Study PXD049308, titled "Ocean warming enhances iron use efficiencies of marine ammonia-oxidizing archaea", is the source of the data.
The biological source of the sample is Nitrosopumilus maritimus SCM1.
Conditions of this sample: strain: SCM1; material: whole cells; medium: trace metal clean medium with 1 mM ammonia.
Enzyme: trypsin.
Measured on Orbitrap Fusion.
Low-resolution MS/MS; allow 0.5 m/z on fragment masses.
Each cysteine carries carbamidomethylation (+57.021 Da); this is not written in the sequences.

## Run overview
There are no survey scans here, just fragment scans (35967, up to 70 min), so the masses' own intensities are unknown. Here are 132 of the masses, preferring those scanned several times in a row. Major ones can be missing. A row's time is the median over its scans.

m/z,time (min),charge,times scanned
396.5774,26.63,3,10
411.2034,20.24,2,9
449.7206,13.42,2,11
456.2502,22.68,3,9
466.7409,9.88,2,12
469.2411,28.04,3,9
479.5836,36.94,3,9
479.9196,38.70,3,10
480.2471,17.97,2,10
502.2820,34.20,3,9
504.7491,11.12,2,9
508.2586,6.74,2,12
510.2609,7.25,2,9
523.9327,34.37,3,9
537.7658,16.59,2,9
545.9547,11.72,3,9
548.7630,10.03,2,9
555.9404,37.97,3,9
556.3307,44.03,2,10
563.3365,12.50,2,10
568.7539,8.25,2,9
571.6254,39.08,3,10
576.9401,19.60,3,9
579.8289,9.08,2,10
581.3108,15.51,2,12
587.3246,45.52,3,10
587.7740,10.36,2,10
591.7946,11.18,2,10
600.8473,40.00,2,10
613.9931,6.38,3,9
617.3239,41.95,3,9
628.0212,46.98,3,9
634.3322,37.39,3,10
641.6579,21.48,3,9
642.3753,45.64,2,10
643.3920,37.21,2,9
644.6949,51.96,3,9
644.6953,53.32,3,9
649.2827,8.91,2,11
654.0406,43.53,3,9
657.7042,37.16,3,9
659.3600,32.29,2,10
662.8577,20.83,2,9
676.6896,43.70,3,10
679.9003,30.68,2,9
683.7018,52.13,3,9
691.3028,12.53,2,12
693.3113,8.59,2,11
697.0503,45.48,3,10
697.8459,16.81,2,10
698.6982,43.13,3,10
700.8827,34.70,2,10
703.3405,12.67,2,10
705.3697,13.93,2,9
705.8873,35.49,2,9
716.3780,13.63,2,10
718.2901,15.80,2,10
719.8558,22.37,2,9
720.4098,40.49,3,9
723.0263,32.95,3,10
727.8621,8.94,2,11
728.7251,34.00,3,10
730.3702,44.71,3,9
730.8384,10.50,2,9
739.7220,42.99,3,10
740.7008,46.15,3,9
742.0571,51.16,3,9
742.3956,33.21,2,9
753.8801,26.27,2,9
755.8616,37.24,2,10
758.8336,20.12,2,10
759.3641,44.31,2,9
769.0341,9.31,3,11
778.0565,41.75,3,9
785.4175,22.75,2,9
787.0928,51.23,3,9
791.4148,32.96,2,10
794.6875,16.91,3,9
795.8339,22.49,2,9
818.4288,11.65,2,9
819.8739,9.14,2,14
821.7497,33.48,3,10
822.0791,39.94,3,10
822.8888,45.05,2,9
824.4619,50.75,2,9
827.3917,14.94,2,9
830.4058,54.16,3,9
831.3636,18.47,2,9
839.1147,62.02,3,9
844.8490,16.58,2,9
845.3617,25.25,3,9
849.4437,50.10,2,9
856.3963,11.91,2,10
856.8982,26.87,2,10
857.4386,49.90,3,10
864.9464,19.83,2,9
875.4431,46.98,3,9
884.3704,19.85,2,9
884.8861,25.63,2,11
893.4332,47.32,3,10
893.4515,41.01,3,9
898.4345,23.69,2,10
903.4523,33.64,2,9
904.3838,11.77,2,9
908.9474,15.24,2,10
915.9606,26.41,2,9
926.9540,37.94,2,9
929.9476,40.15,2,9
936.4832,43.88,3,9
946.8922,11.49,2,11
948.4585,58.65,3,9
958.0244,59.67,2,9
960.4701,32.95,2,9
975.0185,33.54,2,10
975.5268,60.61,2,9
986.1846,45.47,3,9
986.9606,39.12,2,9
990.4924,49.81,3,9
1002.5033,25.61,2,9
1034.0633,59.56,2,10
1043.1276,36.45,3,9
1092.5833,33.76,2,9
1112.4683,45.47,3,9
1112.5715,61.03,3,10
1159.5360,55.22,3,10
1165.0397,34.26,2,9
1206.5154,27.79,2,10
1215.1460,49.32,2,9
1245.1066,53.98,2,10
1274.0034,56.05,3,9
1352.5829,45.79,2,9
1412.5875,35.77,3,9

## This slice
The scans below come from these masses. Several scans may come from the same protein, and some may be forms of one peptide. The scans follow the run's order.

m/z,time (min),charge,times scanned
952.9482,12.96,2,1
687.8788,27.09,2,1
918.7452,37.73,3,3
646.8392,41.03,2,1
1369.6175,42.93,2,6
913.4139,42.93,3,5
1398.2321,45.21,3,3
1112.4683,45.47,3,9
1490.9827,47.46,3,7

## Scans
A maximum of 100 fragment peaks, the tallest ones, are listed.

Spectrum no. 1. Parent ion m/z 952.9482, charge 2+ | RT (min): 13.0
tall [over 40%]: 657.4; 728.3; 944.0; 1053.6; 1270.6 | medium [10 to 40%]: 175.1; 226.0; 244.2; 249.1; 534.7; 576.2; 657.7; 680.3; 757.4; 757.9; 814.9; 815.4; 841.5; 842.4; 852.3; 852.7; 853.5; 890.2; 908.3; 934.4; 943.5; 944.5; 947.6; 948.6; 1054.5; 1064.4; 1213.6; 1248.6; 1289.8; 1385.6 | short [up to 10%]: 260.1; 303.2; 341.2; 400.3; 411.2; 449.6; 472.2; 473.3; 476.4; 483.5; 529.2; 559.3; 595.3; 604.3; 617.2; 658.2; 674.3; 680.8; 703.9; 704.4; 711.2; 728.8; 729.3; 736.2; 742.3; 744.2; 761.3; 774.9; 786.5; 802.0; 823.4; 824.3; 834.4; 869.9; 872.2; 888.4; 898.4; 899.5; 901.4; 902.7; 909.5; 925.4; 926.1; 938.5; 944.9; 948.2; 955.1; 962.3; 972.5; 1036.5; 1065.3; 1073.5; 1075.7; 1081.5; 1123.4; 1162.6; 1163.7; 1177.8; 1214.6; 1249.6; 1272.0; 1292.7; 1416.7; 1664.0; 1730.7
Annotated peaks:
175.1 → y1+
249.1 → a2+
303.2 → y2+
617.2 → b5-H2O+
657.4 → y5+
674.3 → b6-H2O+
728.3 → y6+
757.4 → y13++
814.9 → y14++
823.4 → y7-H2O+
834.4 → b7-H2O+
841.5 → y7+
842.4 → y7+ 13C
852.3 → b7+
938.5 → y8-H2O+
944.0 → parent-H2O++
1053.6 → y9+
1054.5 → y9+ 13C
1064.4 → b9+
1065.3 → b9+ 13C
1213.6 → y10+
1214.6 → y10+ 13C
1248.6 → b11+
1249.6 → b11+ 13C
1270.6 → y11+
1385.6 → y12+
1730.7 → b15+
Sequence: YLDKDGCPDIAPEQQR
Confidence: 99%

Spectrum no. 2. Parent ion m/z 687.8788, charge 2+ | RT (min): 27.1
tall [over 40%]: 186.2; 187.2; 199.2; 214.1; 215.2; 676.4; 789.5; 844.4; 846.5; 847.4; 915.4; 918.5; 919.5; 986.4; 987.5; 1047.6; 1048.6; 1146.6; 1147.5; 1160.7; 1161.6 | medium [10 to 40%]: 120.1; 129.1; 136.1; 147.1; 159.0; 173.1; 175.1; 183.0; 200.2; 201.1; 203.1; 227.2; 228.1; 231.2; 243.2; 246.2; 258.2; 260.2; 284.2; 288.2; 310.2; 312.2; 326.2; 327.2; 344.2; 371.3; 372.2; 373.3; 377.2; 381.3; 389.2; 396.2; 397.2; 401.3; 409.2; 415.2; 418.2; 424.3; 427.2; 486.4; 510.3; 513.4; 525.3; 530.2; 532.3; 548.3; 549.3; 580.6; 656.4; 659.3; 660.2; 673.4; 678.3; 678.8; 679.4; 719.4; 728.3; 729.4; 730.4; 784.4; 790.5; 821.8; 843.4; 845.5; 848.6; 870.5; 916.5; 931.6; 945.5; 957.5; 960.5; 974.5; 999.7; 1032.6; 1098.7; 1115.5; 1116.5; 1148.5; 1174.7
Annotated peaks:
147.1 → y1+
187.2 → a2+
215.2 → b2+
243.2 → y2-NH3+
260.2 → y2+
310.2 → b3-H2O+
548.3 → y5+
676.4 → y6+
678.8 → parent-H2O++
789.5 → y7+
790.5 → y7+ 13C
918.5 → y8+
1047.6 → y9+
1048.6 → y9+ 13C
1115.5 → b10+
1116.5 → b10+ 13C
1160.7 → y10+
1161.6 → y10+ 13C
Sequence: LTLEEIQSNSLK
Confidence: 99%

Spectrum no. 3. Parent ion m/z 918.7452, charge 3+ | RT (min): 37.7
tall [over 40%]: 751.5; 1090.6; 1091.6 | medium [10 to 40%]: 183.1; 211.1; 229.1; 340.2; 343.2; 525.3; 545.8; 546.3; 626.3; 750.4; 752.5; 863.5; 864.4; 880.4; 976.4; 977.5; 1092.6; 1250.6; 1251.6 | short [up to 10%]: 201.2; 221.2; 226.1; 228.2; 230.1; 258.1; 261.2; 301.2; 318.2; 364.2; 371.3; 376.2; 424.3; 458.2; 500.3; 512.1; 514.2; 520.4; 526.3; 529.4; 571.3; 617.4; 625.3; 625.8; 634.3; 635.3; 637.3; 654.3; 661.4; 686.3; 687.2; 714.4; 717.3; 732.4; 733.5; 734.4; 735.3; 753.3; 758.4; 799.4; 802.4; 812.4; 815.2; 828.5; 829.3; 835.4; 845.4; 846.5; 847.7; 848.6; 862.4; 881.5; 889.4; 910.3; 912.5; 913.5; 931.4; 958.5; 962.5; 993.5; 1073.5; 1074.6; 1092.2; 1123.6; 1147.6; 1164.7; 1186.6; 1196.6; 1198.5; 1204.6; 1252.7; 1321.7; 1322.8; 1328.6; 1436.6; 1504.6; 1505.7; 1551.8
Annotated peaks:
201.2 → a2+
211.1 → b2-H2O+
229.1 → b2+
261.2 → y2+
424.3 → y3+
525.3 → y4+
545.8 → y9++
625.8 → y10++
637.3 → y5-NH3+
654.3 → y5+
661.4 → y11++
717.3 → b13++
732.4 → b7-H2O+
750.4 → b7+
751.5 → y6+
752.5 → y6+ 13C
835.4 → a8+
845.4 → b8-H2O+
863.5 → b8+ or y7-NH3+
880.4 → y7+
958.5 → b9-H2O+
976.4 → b9+
977.5 → b9+ 13C
993.5 → y8+
1073.5 → b10-H2O+
1074.6 → b10-H2O+ 13C
1090.6 → y9+
1186.6 → b11-H2O+
1204.6 → b11+
1250.6 → y10+
1251.6 → y10+ 13C
1321.7 → y11+
1322.8 → y11+ 13C
1436.6 → y12+
1504.6 → b14+
Sequence: LDSDM[Oxidation]DGILDINDACPLEPETYNK
Confidence: 99%

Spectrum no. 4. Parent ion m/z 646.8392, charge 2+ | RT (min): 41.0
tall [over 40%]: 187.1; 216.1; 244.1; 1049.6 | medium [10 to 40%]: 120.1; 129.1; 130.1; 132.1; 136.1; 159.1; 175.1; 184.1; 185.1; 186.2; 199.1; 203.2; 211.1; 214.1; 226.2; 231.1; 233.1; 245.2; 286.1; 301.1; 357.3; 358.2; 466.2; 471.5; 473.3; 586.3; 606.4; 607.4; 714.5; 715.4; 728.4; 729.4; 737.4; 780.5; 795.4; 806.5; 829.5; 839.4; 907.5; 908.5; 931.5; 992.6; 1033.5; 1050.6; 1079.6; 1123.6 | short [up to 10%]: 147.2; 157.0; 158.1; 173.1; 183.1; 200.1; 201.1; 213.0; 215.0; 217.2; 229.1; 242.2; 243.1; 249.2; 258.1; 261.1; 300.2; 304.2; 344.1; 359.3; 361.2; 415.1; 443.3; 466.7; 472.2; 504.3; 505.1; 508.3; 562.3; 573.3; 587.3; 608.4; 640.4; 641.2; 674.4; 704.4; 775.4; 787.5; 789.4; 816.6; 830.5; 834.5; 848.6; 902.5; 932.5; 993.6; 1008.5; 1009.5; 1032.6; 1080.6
Annotated peaks:
120.1 → imm. F
129.1 → y1-H2O+
136.1 → imm. Y
147.2 → y1+
159.1 → imm. W
216.1 → a2+
226.2 → b2-H2O+ or y2-H2O+
244.1 → b2+ or y2+
301.1 → b3+
357.3 → y3+
504.3 → y4+
714.5 → y6+
715.4 → y6+ 13C
789.4 → b7+
829.5 → y7+
830.5 → y7+ 13C
992.6 → y8+
993.6 → y8+ 13C
1032.6 → y9-NH3+
1049.6 → y9+
1050.6 → y9+ 13C
Sequence: GWGYDPIFIPK
Confidence: 99%

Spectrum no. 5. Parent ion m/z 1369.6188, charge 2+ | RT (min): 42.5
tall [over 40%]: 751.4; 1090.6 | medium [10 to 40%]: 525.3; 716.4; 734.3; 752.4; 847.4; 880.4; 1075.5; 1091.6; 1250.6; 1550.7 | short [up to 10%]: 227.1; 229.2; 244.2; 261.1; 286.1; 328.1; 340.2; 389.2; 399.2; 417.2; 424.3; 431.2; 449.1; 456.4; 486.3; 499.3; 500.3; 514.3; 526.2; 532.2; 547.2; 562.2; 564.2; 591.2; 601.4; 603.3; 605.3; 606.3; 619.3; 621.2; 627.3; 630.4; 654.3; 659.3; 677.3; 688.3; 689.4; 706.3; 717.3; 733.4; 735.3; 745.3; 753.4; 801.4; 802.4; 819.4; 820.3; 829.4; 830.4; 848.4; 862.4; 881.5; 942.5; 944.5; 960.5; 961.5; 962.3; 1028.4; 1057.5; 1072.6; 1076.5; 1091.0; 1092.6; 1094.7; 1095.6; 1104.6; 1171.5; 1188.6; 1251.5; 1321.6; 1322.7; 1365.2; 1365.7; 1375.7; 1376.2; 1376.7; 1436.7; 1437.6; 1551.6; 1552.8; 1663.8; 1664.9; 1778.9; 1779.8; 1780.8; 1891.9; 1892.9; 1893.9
Against scan 3, this peptide measures about 15.99 Da lighter. Recurring here: that scan's y4+, y5+, y6+, y7+, y9+, y10+, y11+ and y12+. Shifted by that mass: scan 3's b7+ to 734.3, b9+ to 960.5, b11+ to 1188.6.
Annotated peaks:
229.2 → b2+
244.2 → y2-NH3+
261.1 → y2+
424.3 → y3+
431.2 → b4+
525.3 → y4+
526.2 → y4+ 13C
562.2 → b5+
654.3 → y5+
659.3 → b6-H2O+
677.3 → b6+
706.3 → a7+
716.4 → b7-H2O+
717.3 → b7-H2O+ 13C
733.4 → y6-H2O+
734.3 → b7+
735.3 → b7+ 13C
751.4 → y6+
752.4 → y6+ 13C
819.4 → a8+
829.4 → b8-H2O+
847.4 → b8+
848.4 → b8+ 13C
862.4 → y7-H2O+
880.4 → y7+
881.5 → y7+ 13C
942.5 → b9-H2O+
960.5 → b9+
961.5 → b9+ 13C
1057.5 → b10-H2O+
1072.6 → y9-H2O+
1075.5 → b10+
1076.5 → b10+ 13C
1090.6 → y9+
1188.6 → b11+
1250.6 → y10+
1251.5 → y10+ 13C
1321.6 → y11+
1322.7 → y11+ 13C
1436.7 → y12+
1437.6 → y12+ 13C
1550.7 → y13+
1551.6 → y13+ 13C
1663.8 → y14+
1664.9 → y14+ 13C
1778.9 → y15+
1779.8 → y15+ 13C
1891.9 → y16+
1892.9 → y16+ 13C
Sequence: LDSDMDGILDINDACPLEPETYNK
Confidence: 99%

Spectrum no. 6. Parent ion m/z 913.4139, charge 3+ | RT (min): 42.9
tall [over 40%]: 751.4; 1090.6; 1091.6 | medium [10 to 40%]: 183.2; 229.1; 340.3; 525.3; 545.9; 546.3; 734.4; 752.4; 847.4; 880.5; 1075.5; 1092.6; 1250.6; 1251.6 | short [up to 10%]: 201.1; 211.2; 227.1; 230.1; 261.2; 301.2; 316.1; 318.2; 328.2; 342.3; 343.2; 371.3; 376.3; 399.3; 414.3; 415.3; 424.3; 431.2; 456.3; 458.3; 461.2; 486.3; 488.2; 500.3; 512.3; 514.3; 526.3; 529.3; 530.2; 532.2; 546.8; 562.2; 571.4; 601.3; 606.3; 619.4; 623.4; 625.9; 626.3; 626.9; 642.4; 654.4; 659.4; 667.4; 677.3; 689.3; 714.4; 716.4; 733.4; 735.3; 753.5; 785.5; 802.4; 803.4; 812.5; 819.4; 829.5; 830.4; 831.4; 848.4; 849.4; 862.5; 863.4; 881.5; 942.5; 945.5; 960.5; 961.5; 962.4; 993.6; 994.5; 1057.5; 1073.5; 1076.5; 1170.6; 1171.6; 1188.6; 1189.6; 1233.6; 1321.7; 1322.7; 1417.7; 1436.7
Same neutral mass as scan 5, at another charge and at about the same time. Recurring here: that scan's y4+, y5+, y6+, y7+, y9+, y10+, y11+ and y12+.
Annotated peaks:
211.2 → b2-H2O+
229.1 → b2+
261.2 → y2+
316.1 → b3+
424.3 → y3+
431.2 → b4+
525.3 → y4+
545.9 → y9++
562.2 → b5+
654.4 → y5+
677.3 → b6+
716.4 → b7-H2O+
734.4 → b7+
735.3 → b7+ 13C
751.4 → y6+
752.4 → y6+ 13C
829.5 → b8-H2O+
847.4 → b8+
848.4 → b8+ 13C
862.5 → y7-H2O+
880.5 → y7+
881.5 → y7+ 13C
942.5 → b9-H2O+
960.5 → b9+
961.5 → b9+ 13C
993.6 → y8+
1057.5 → b10-H2O+
1073.5 → y9-NH3+
1075.5 → b10+
1076.5 → b10+ 13C
1090.6 → y9+
1091.6 → y9+ 13C
1170.6 → b11-H2O+
1171.6 → b11-H2O+ 13C
1188.6 → b11+
1189.6 → b11+ 13C
1233.6 → y10-NH3+
1250.6 → y10+
1251.6 → y10+ 13C
1321.7 → y11+
1322.7 → y11+ 13C
1417.7 → b13+
1436.7 → y12+
Sequence: LDSDMDGILDINDACPLEPETYNK
Confidence: 99%

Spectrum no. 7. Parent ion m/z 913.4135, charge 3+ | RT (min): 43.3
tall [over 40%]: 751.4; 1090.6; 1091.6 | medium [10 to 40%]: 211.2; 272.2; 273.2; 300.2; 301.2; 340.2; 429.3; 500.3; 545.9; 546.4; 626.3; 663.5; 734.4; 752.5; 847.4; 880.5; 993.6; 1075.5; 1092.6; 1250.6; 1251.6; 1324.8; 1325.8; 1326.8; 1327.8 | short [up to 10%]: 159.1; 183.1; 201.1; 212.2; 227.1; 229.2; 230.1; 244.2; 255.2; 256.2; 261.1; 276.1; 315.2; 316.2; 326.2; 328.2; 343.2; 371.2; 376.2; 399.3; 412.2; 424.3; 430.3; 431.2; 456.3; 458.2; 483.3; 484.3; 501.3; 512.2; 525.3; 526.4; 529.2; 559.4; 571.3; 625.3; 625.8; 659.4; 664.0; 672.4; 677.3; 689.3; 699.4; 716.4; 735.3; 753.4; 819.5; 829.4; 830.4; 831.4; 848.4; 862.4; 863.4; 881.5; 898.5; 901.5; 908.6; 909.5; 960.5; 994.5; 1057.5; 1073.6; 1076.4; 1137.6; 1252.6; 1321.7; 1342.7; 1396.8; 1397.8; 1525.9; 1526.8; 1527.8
The same precursor as scan 6 and at about the same time. Recurring here: that scan's y4+, y6+, y7+, y8+, y9+, y9++, y10+ and y11+.
Annotated peaks:
201.1 → a2+
211.2 → b2-H2O+
229.2 → b2+
244.2 → y2-NH3+
261.1 → y2+
376.2 → y6++
424.3 → y3+
431.2 → b4+
525.3 → y4+
545.9 → y9++
625.8 → y10++
659.4 → b6-H2O+
677.3 → b6+
716.4 → b7-H2O+
734.4 → b7+ or y6-NH3+
751.4 → y6+
752.5 → y6+ 13C
829.4 → b8-H2O+
847.4 → b8+
848.4 → b8+ 13C
862.4 → y7-H2O+
880.5 → y7+
881.5 → y7+ 13C
960.5 → b9+
993.6 → y8+
1057.5 → b10-H2O+
1073.6 → y9-NH3+
1075.5 → b10+
1076.4 → b10+ 13C
1090.6 → y9+
1091.6 → y9+ 13C
1250.6 → y10+
1251.6 → y10+ 13C
1321.7 → y11+
Sequence: LDSDMDGILDINDACPLEPETYNK
Confidence: 99%

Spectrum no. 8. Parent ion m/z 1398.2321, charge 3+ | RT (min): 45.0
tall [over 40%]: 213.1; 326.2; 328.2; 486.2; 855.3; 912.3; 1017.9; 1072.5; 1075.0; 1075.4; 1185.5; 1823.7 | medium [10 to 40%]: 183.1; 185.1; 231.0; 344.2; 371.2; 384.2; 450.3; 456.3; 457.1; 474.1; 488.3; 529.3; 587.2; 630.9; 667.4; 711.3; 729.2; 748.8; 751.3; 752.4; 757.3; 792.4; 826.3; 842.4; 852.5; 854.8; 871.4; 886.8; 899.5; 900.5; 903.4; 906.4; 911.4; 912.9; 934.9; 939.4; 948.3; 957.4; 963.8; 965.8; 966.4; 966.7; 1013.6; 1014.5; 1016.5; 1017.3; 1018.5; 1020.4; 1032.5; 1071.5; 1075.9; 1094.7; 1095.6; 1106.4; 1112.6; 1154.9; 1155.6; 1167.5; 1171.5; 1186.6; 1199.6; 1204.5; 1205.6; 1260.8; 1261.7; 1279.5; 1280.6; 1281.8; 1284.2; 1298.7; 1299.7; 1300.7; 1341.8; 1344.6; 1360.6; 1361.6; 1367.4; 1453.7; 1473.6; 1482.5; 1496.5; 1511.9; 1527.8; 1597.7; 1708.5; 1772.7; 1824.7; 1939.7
Annotated peaks:
213.1 → y2-H2O+
231.0 → y2+
328.2 → y3+
384.2 → b3+
488.3 → y4+
711.3 → b6-H2O+
729.2 → b6+
842.4 → b7+
912.3 → y16++
939.4 → b8-H2O+
957.4 → b8+
1032.5 → y9+
1071.5 → b18++
1072.5 → b9+
1075.0 → y19++
1154.9 → y20++
1167.5 → b10-H2O+
1185.5 → b10+ or b20++
1204.5 → y11+
1205.6 → y11+ 13C
1280.6 → b11-H2O+
1298.7 → b22++ or b11+
1482.5 → y13+
1527.8 → b13+
1597.7 → y14+
1823.7 → y16+
Sequence: FVHDDDLDDIINDEDLCPLDPEDYDGDRDTDGCPDP
Confidence: 99%

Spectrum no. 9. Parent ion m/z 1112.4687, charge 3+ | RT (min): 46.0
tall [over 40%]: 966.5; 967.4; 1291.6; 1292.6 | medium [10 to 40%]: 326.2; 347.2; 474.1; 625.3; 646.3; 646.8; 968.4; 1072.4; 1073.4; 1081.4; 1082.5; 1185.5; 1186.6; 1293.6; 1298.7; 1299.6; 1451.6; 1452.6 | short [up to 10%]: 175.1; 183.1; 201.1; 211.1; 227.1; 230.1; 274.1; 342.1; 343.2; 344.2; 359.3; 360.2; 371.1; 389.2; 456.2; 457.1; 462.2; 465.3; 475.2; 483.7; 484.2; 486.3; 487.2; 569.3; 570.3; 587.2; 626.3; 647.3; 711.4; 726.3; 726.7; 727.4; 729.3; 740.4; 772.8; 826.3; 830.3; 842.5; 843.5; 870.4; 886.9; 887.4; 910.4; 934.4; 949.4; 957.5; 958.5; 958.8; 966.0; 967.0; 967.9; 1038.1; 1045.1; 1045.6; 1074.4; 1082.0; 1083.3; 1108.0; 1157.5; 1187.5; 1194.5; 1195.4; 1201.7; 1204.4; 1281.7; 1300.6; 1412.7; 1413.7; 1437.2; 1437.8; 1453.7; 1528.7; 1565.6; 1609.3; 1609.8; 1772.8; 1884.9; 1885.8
Against scan 8, this peptide measures about 857.29 Da lighter. Shared peaks include scan 8's b6+, b7+, b8+ and b9+. Moved by the same mass: scan 8's y9+ to 175.1 (y1+ here), y11+ to 347.2 (y3+ here), y13+ to 625.3 (y5+ here), y14+ to 740.4 (y6+ here), y16+ to 966.5 (y8+ here).
Annotated peaks:
175.1 → y1+
347.2 → y3+
462.2 → y4+
625.3 → y5+
626.3 → y5+ 13C
646.3 → y11++
711.4 → b6-H2O+
726.3 → y12++
729.3 → b6+
740.4 → y6+
842.5 → b7+
949.4 → y8-NH3+
957.5 → b8+
966.5 → y8+
1072.4 → b9+
1073.4 → b9+ 13C
1081.4 → y9+
1157.5 → a10+
1185.5 → b10+ or b20++
1194.5 → y10+
1195.4 → y10+ 13C
1291.6 → y11+
1292.6 → y11+ 13C
1298.7 → b11+ or b22++
1412.7 → b12+
1437.8 → b24++
1451.6 → y12+
1452.6 → y12+ 13C
1884.9 → b16+
1885.8 → b16+ 13C
Sequence: FVHDDDLDDIINDEDLCPLDPEDYDGDR
Confidence: 99%

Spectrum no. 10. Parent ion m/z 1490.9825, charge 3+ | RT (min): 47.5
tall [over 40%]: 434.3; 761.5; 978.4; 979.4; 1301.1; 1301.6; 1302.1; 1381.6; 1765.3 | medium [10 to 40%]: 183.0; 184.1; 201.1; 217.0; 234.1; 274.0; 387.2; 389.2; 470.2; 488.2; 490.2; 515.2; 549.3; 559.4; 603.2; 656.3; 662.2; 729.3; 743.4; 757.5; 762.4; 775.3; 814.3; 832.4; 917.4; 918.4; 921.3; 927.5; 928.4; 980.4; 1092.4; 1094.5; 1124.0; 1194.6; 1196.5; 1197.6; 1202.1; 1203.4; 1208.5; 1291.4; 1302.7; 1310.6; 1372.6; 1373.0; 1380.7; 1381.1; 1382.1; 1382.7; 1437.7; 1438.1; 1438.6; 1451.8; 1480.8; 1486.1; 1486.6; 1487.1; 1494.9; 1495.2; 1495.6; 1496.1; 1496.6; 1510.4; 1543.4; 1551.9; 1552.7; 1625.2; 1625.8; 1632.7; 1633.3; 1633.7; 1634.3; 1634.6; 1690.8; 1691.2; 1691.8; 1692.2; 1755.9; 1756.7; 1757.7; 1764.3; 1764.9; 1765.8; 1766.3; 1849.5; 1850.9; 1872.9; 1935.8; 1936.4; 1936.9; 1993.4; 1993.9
Annotated peaks:
201.1 → b2+
234.1 → y2+
387.2 → b4+
434.3 → y4+
470.2 → b5-H2O+
488.2 → b5+
549.3 → y5+
603.2 → b6+
743.4 → y7-H2O+
757.5 → b8-H2O+
761.5 → y7+
762.4 → y7+ 13C
775.3 → b8+
814.3 → b9-H2O+
832.4 → b9+
917.4 → a10+
921.3 → y8+
927.5 → b10-H2O+
928.4 → b10-H2O+ 13C
978.4 → y9+
979.4 → y9+ 13C
1092.4 → b11+
1194.6 → y11+
1380.7 → y24++
1437.7 → y13+
1494.9 → y26++
1632.7 → y28++
1755.9 → y16+
1756.7 → y16+ 13C
Sequence: LSADTDGDGIFDYLDLCPTRPETYNGFQDTDGCPDDSISK
Confidence: 90%

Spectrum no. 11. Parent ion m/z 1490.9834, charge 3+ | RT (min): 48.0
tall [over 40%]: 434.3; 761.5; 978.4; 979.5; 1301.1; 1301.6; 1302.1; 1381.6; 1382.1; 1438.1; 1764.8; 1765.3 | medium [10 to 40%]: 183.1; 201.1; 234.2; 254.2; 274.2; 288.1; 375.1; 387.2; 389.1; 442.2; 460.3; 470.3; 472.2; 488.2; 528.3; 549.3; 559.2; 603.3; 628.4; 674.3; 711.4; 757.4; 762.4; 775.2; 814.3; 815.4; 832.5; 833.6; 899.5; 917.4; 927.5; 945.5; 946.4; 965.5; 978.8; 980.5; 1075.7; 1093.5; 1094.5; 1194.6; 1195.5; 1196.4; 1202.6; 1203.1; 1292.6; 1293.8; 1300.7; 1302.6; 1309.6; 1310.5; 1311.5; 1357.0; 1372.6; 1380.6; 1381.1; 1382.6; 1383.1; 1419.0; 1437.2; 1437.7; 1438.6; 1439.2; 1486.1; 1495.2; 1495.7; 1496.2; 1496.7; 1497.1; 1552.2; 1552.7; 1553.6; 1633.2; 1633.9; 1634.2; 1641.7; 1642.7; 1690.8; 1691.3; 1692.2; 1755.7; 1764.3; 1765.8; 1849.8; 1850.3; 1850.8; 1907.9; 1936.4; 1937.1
The same precursor as scan 10 and at about the same time. Shared peaks include that scan's y2+, y4+, y5+, y7+, y9+, y11+, y16+ and y24++.
Annotated peaks:
183.1 → b2-H2O+
201.1 → b2+
234.2 → y2+
254.2 → b3-H2O+
387.2 → b4+
434.3 → y4+
460.3 → a5+
470.3 → b5-H2O+
488.2 → b5+
549.3 → y5+
603.3 → b6+
761.5 → y7+
762.4 → y7+ 13C
775.2 → b8+
814.3 → b9-H2O+
815.4 → b9-H2O+ 13C
832.5 → b9+
833.6 → b9+ 13C
917.4 → a10+
945.5 → b10+
946.4 → b10+ 13C
978.4 → y9+
1093.5 → y10+
1194.6 → y11+
1195.5 → y11+ 13C
1300.7 → y23++
1309.6 → y12+
1310.5 → y12+ 13C
1380.6 → y24++
1437.2 → y25++
1641.7 → y15+
1642.7 → y15+ 13C
1755.7 → y16+
Sequence: LSADTDGDGIFDYLDLCPTRPETYNGFQDTDGCPDDSISK
Confidence: 99%

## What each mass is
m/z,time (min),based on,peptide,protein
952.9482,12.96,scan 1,YLDKDGCPDIAPEQQR,Thrombospondin type 3 repeat (A9A4W9)
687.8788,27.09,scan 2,LTLEEIQSNSLK,"Non-canonical purine NTP pyrophosphatase, rdgB/HAM1 family (A9A4X2)"
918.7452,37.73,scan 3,LDSDM[Oxidation]DGILDINDACPLEPETYNK,Thrombospondin type 3 repeat (A9A4W9)
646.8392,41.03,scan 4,GWGYDPIFIPK,"Non-canonical purine NTP pyrophosphatase, rdgB/HAM1 family (A9A4X2)"
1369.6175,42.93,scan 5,LDSDMDGILDINDACPLEPETYNK,Thrombospondin type 3 repeat (A9A4W9)
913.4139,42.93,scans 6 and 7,LDSDMDGILDINDACPLEPETYNK,Thrombospondin type 3 repeat (A9A4W9)
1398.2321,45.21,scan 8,FVHDDDLDDIINDEDLCPLDPEDYDGDRDTDGCPDP,Thrombospondin type 3 repeat (A9A4W9)
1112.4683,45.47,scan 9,FVHDDDLDDIINDEDLCPLDPEDYDGDR,Thrombospondin type 3 repeat (A9A4W9)
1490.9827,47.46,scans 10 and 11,LSADTDGDGIFDYLDLCPTRPETYNGFQDTDGCPDDSISK,Thrombospondin type 3 repeat (A9A4W9)

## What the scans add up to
- Scans 1, 3, 5, 6, 7, 8, 9, 10 and 11: 5 peptides of Thrombospondin type 3 repeat (Nmar_1527, A9A4W9). These scans cover residues 519-582 and 671-722 of its 722 residues.
- Scans 2 and 4: 2 peptides of Non-canonical purine NTP pyrophosphatase, rdgB/HAM1 family (Nmar_1530, A9A4X2). These scans cover residues 36-47 and 140-150 of its 188 residues.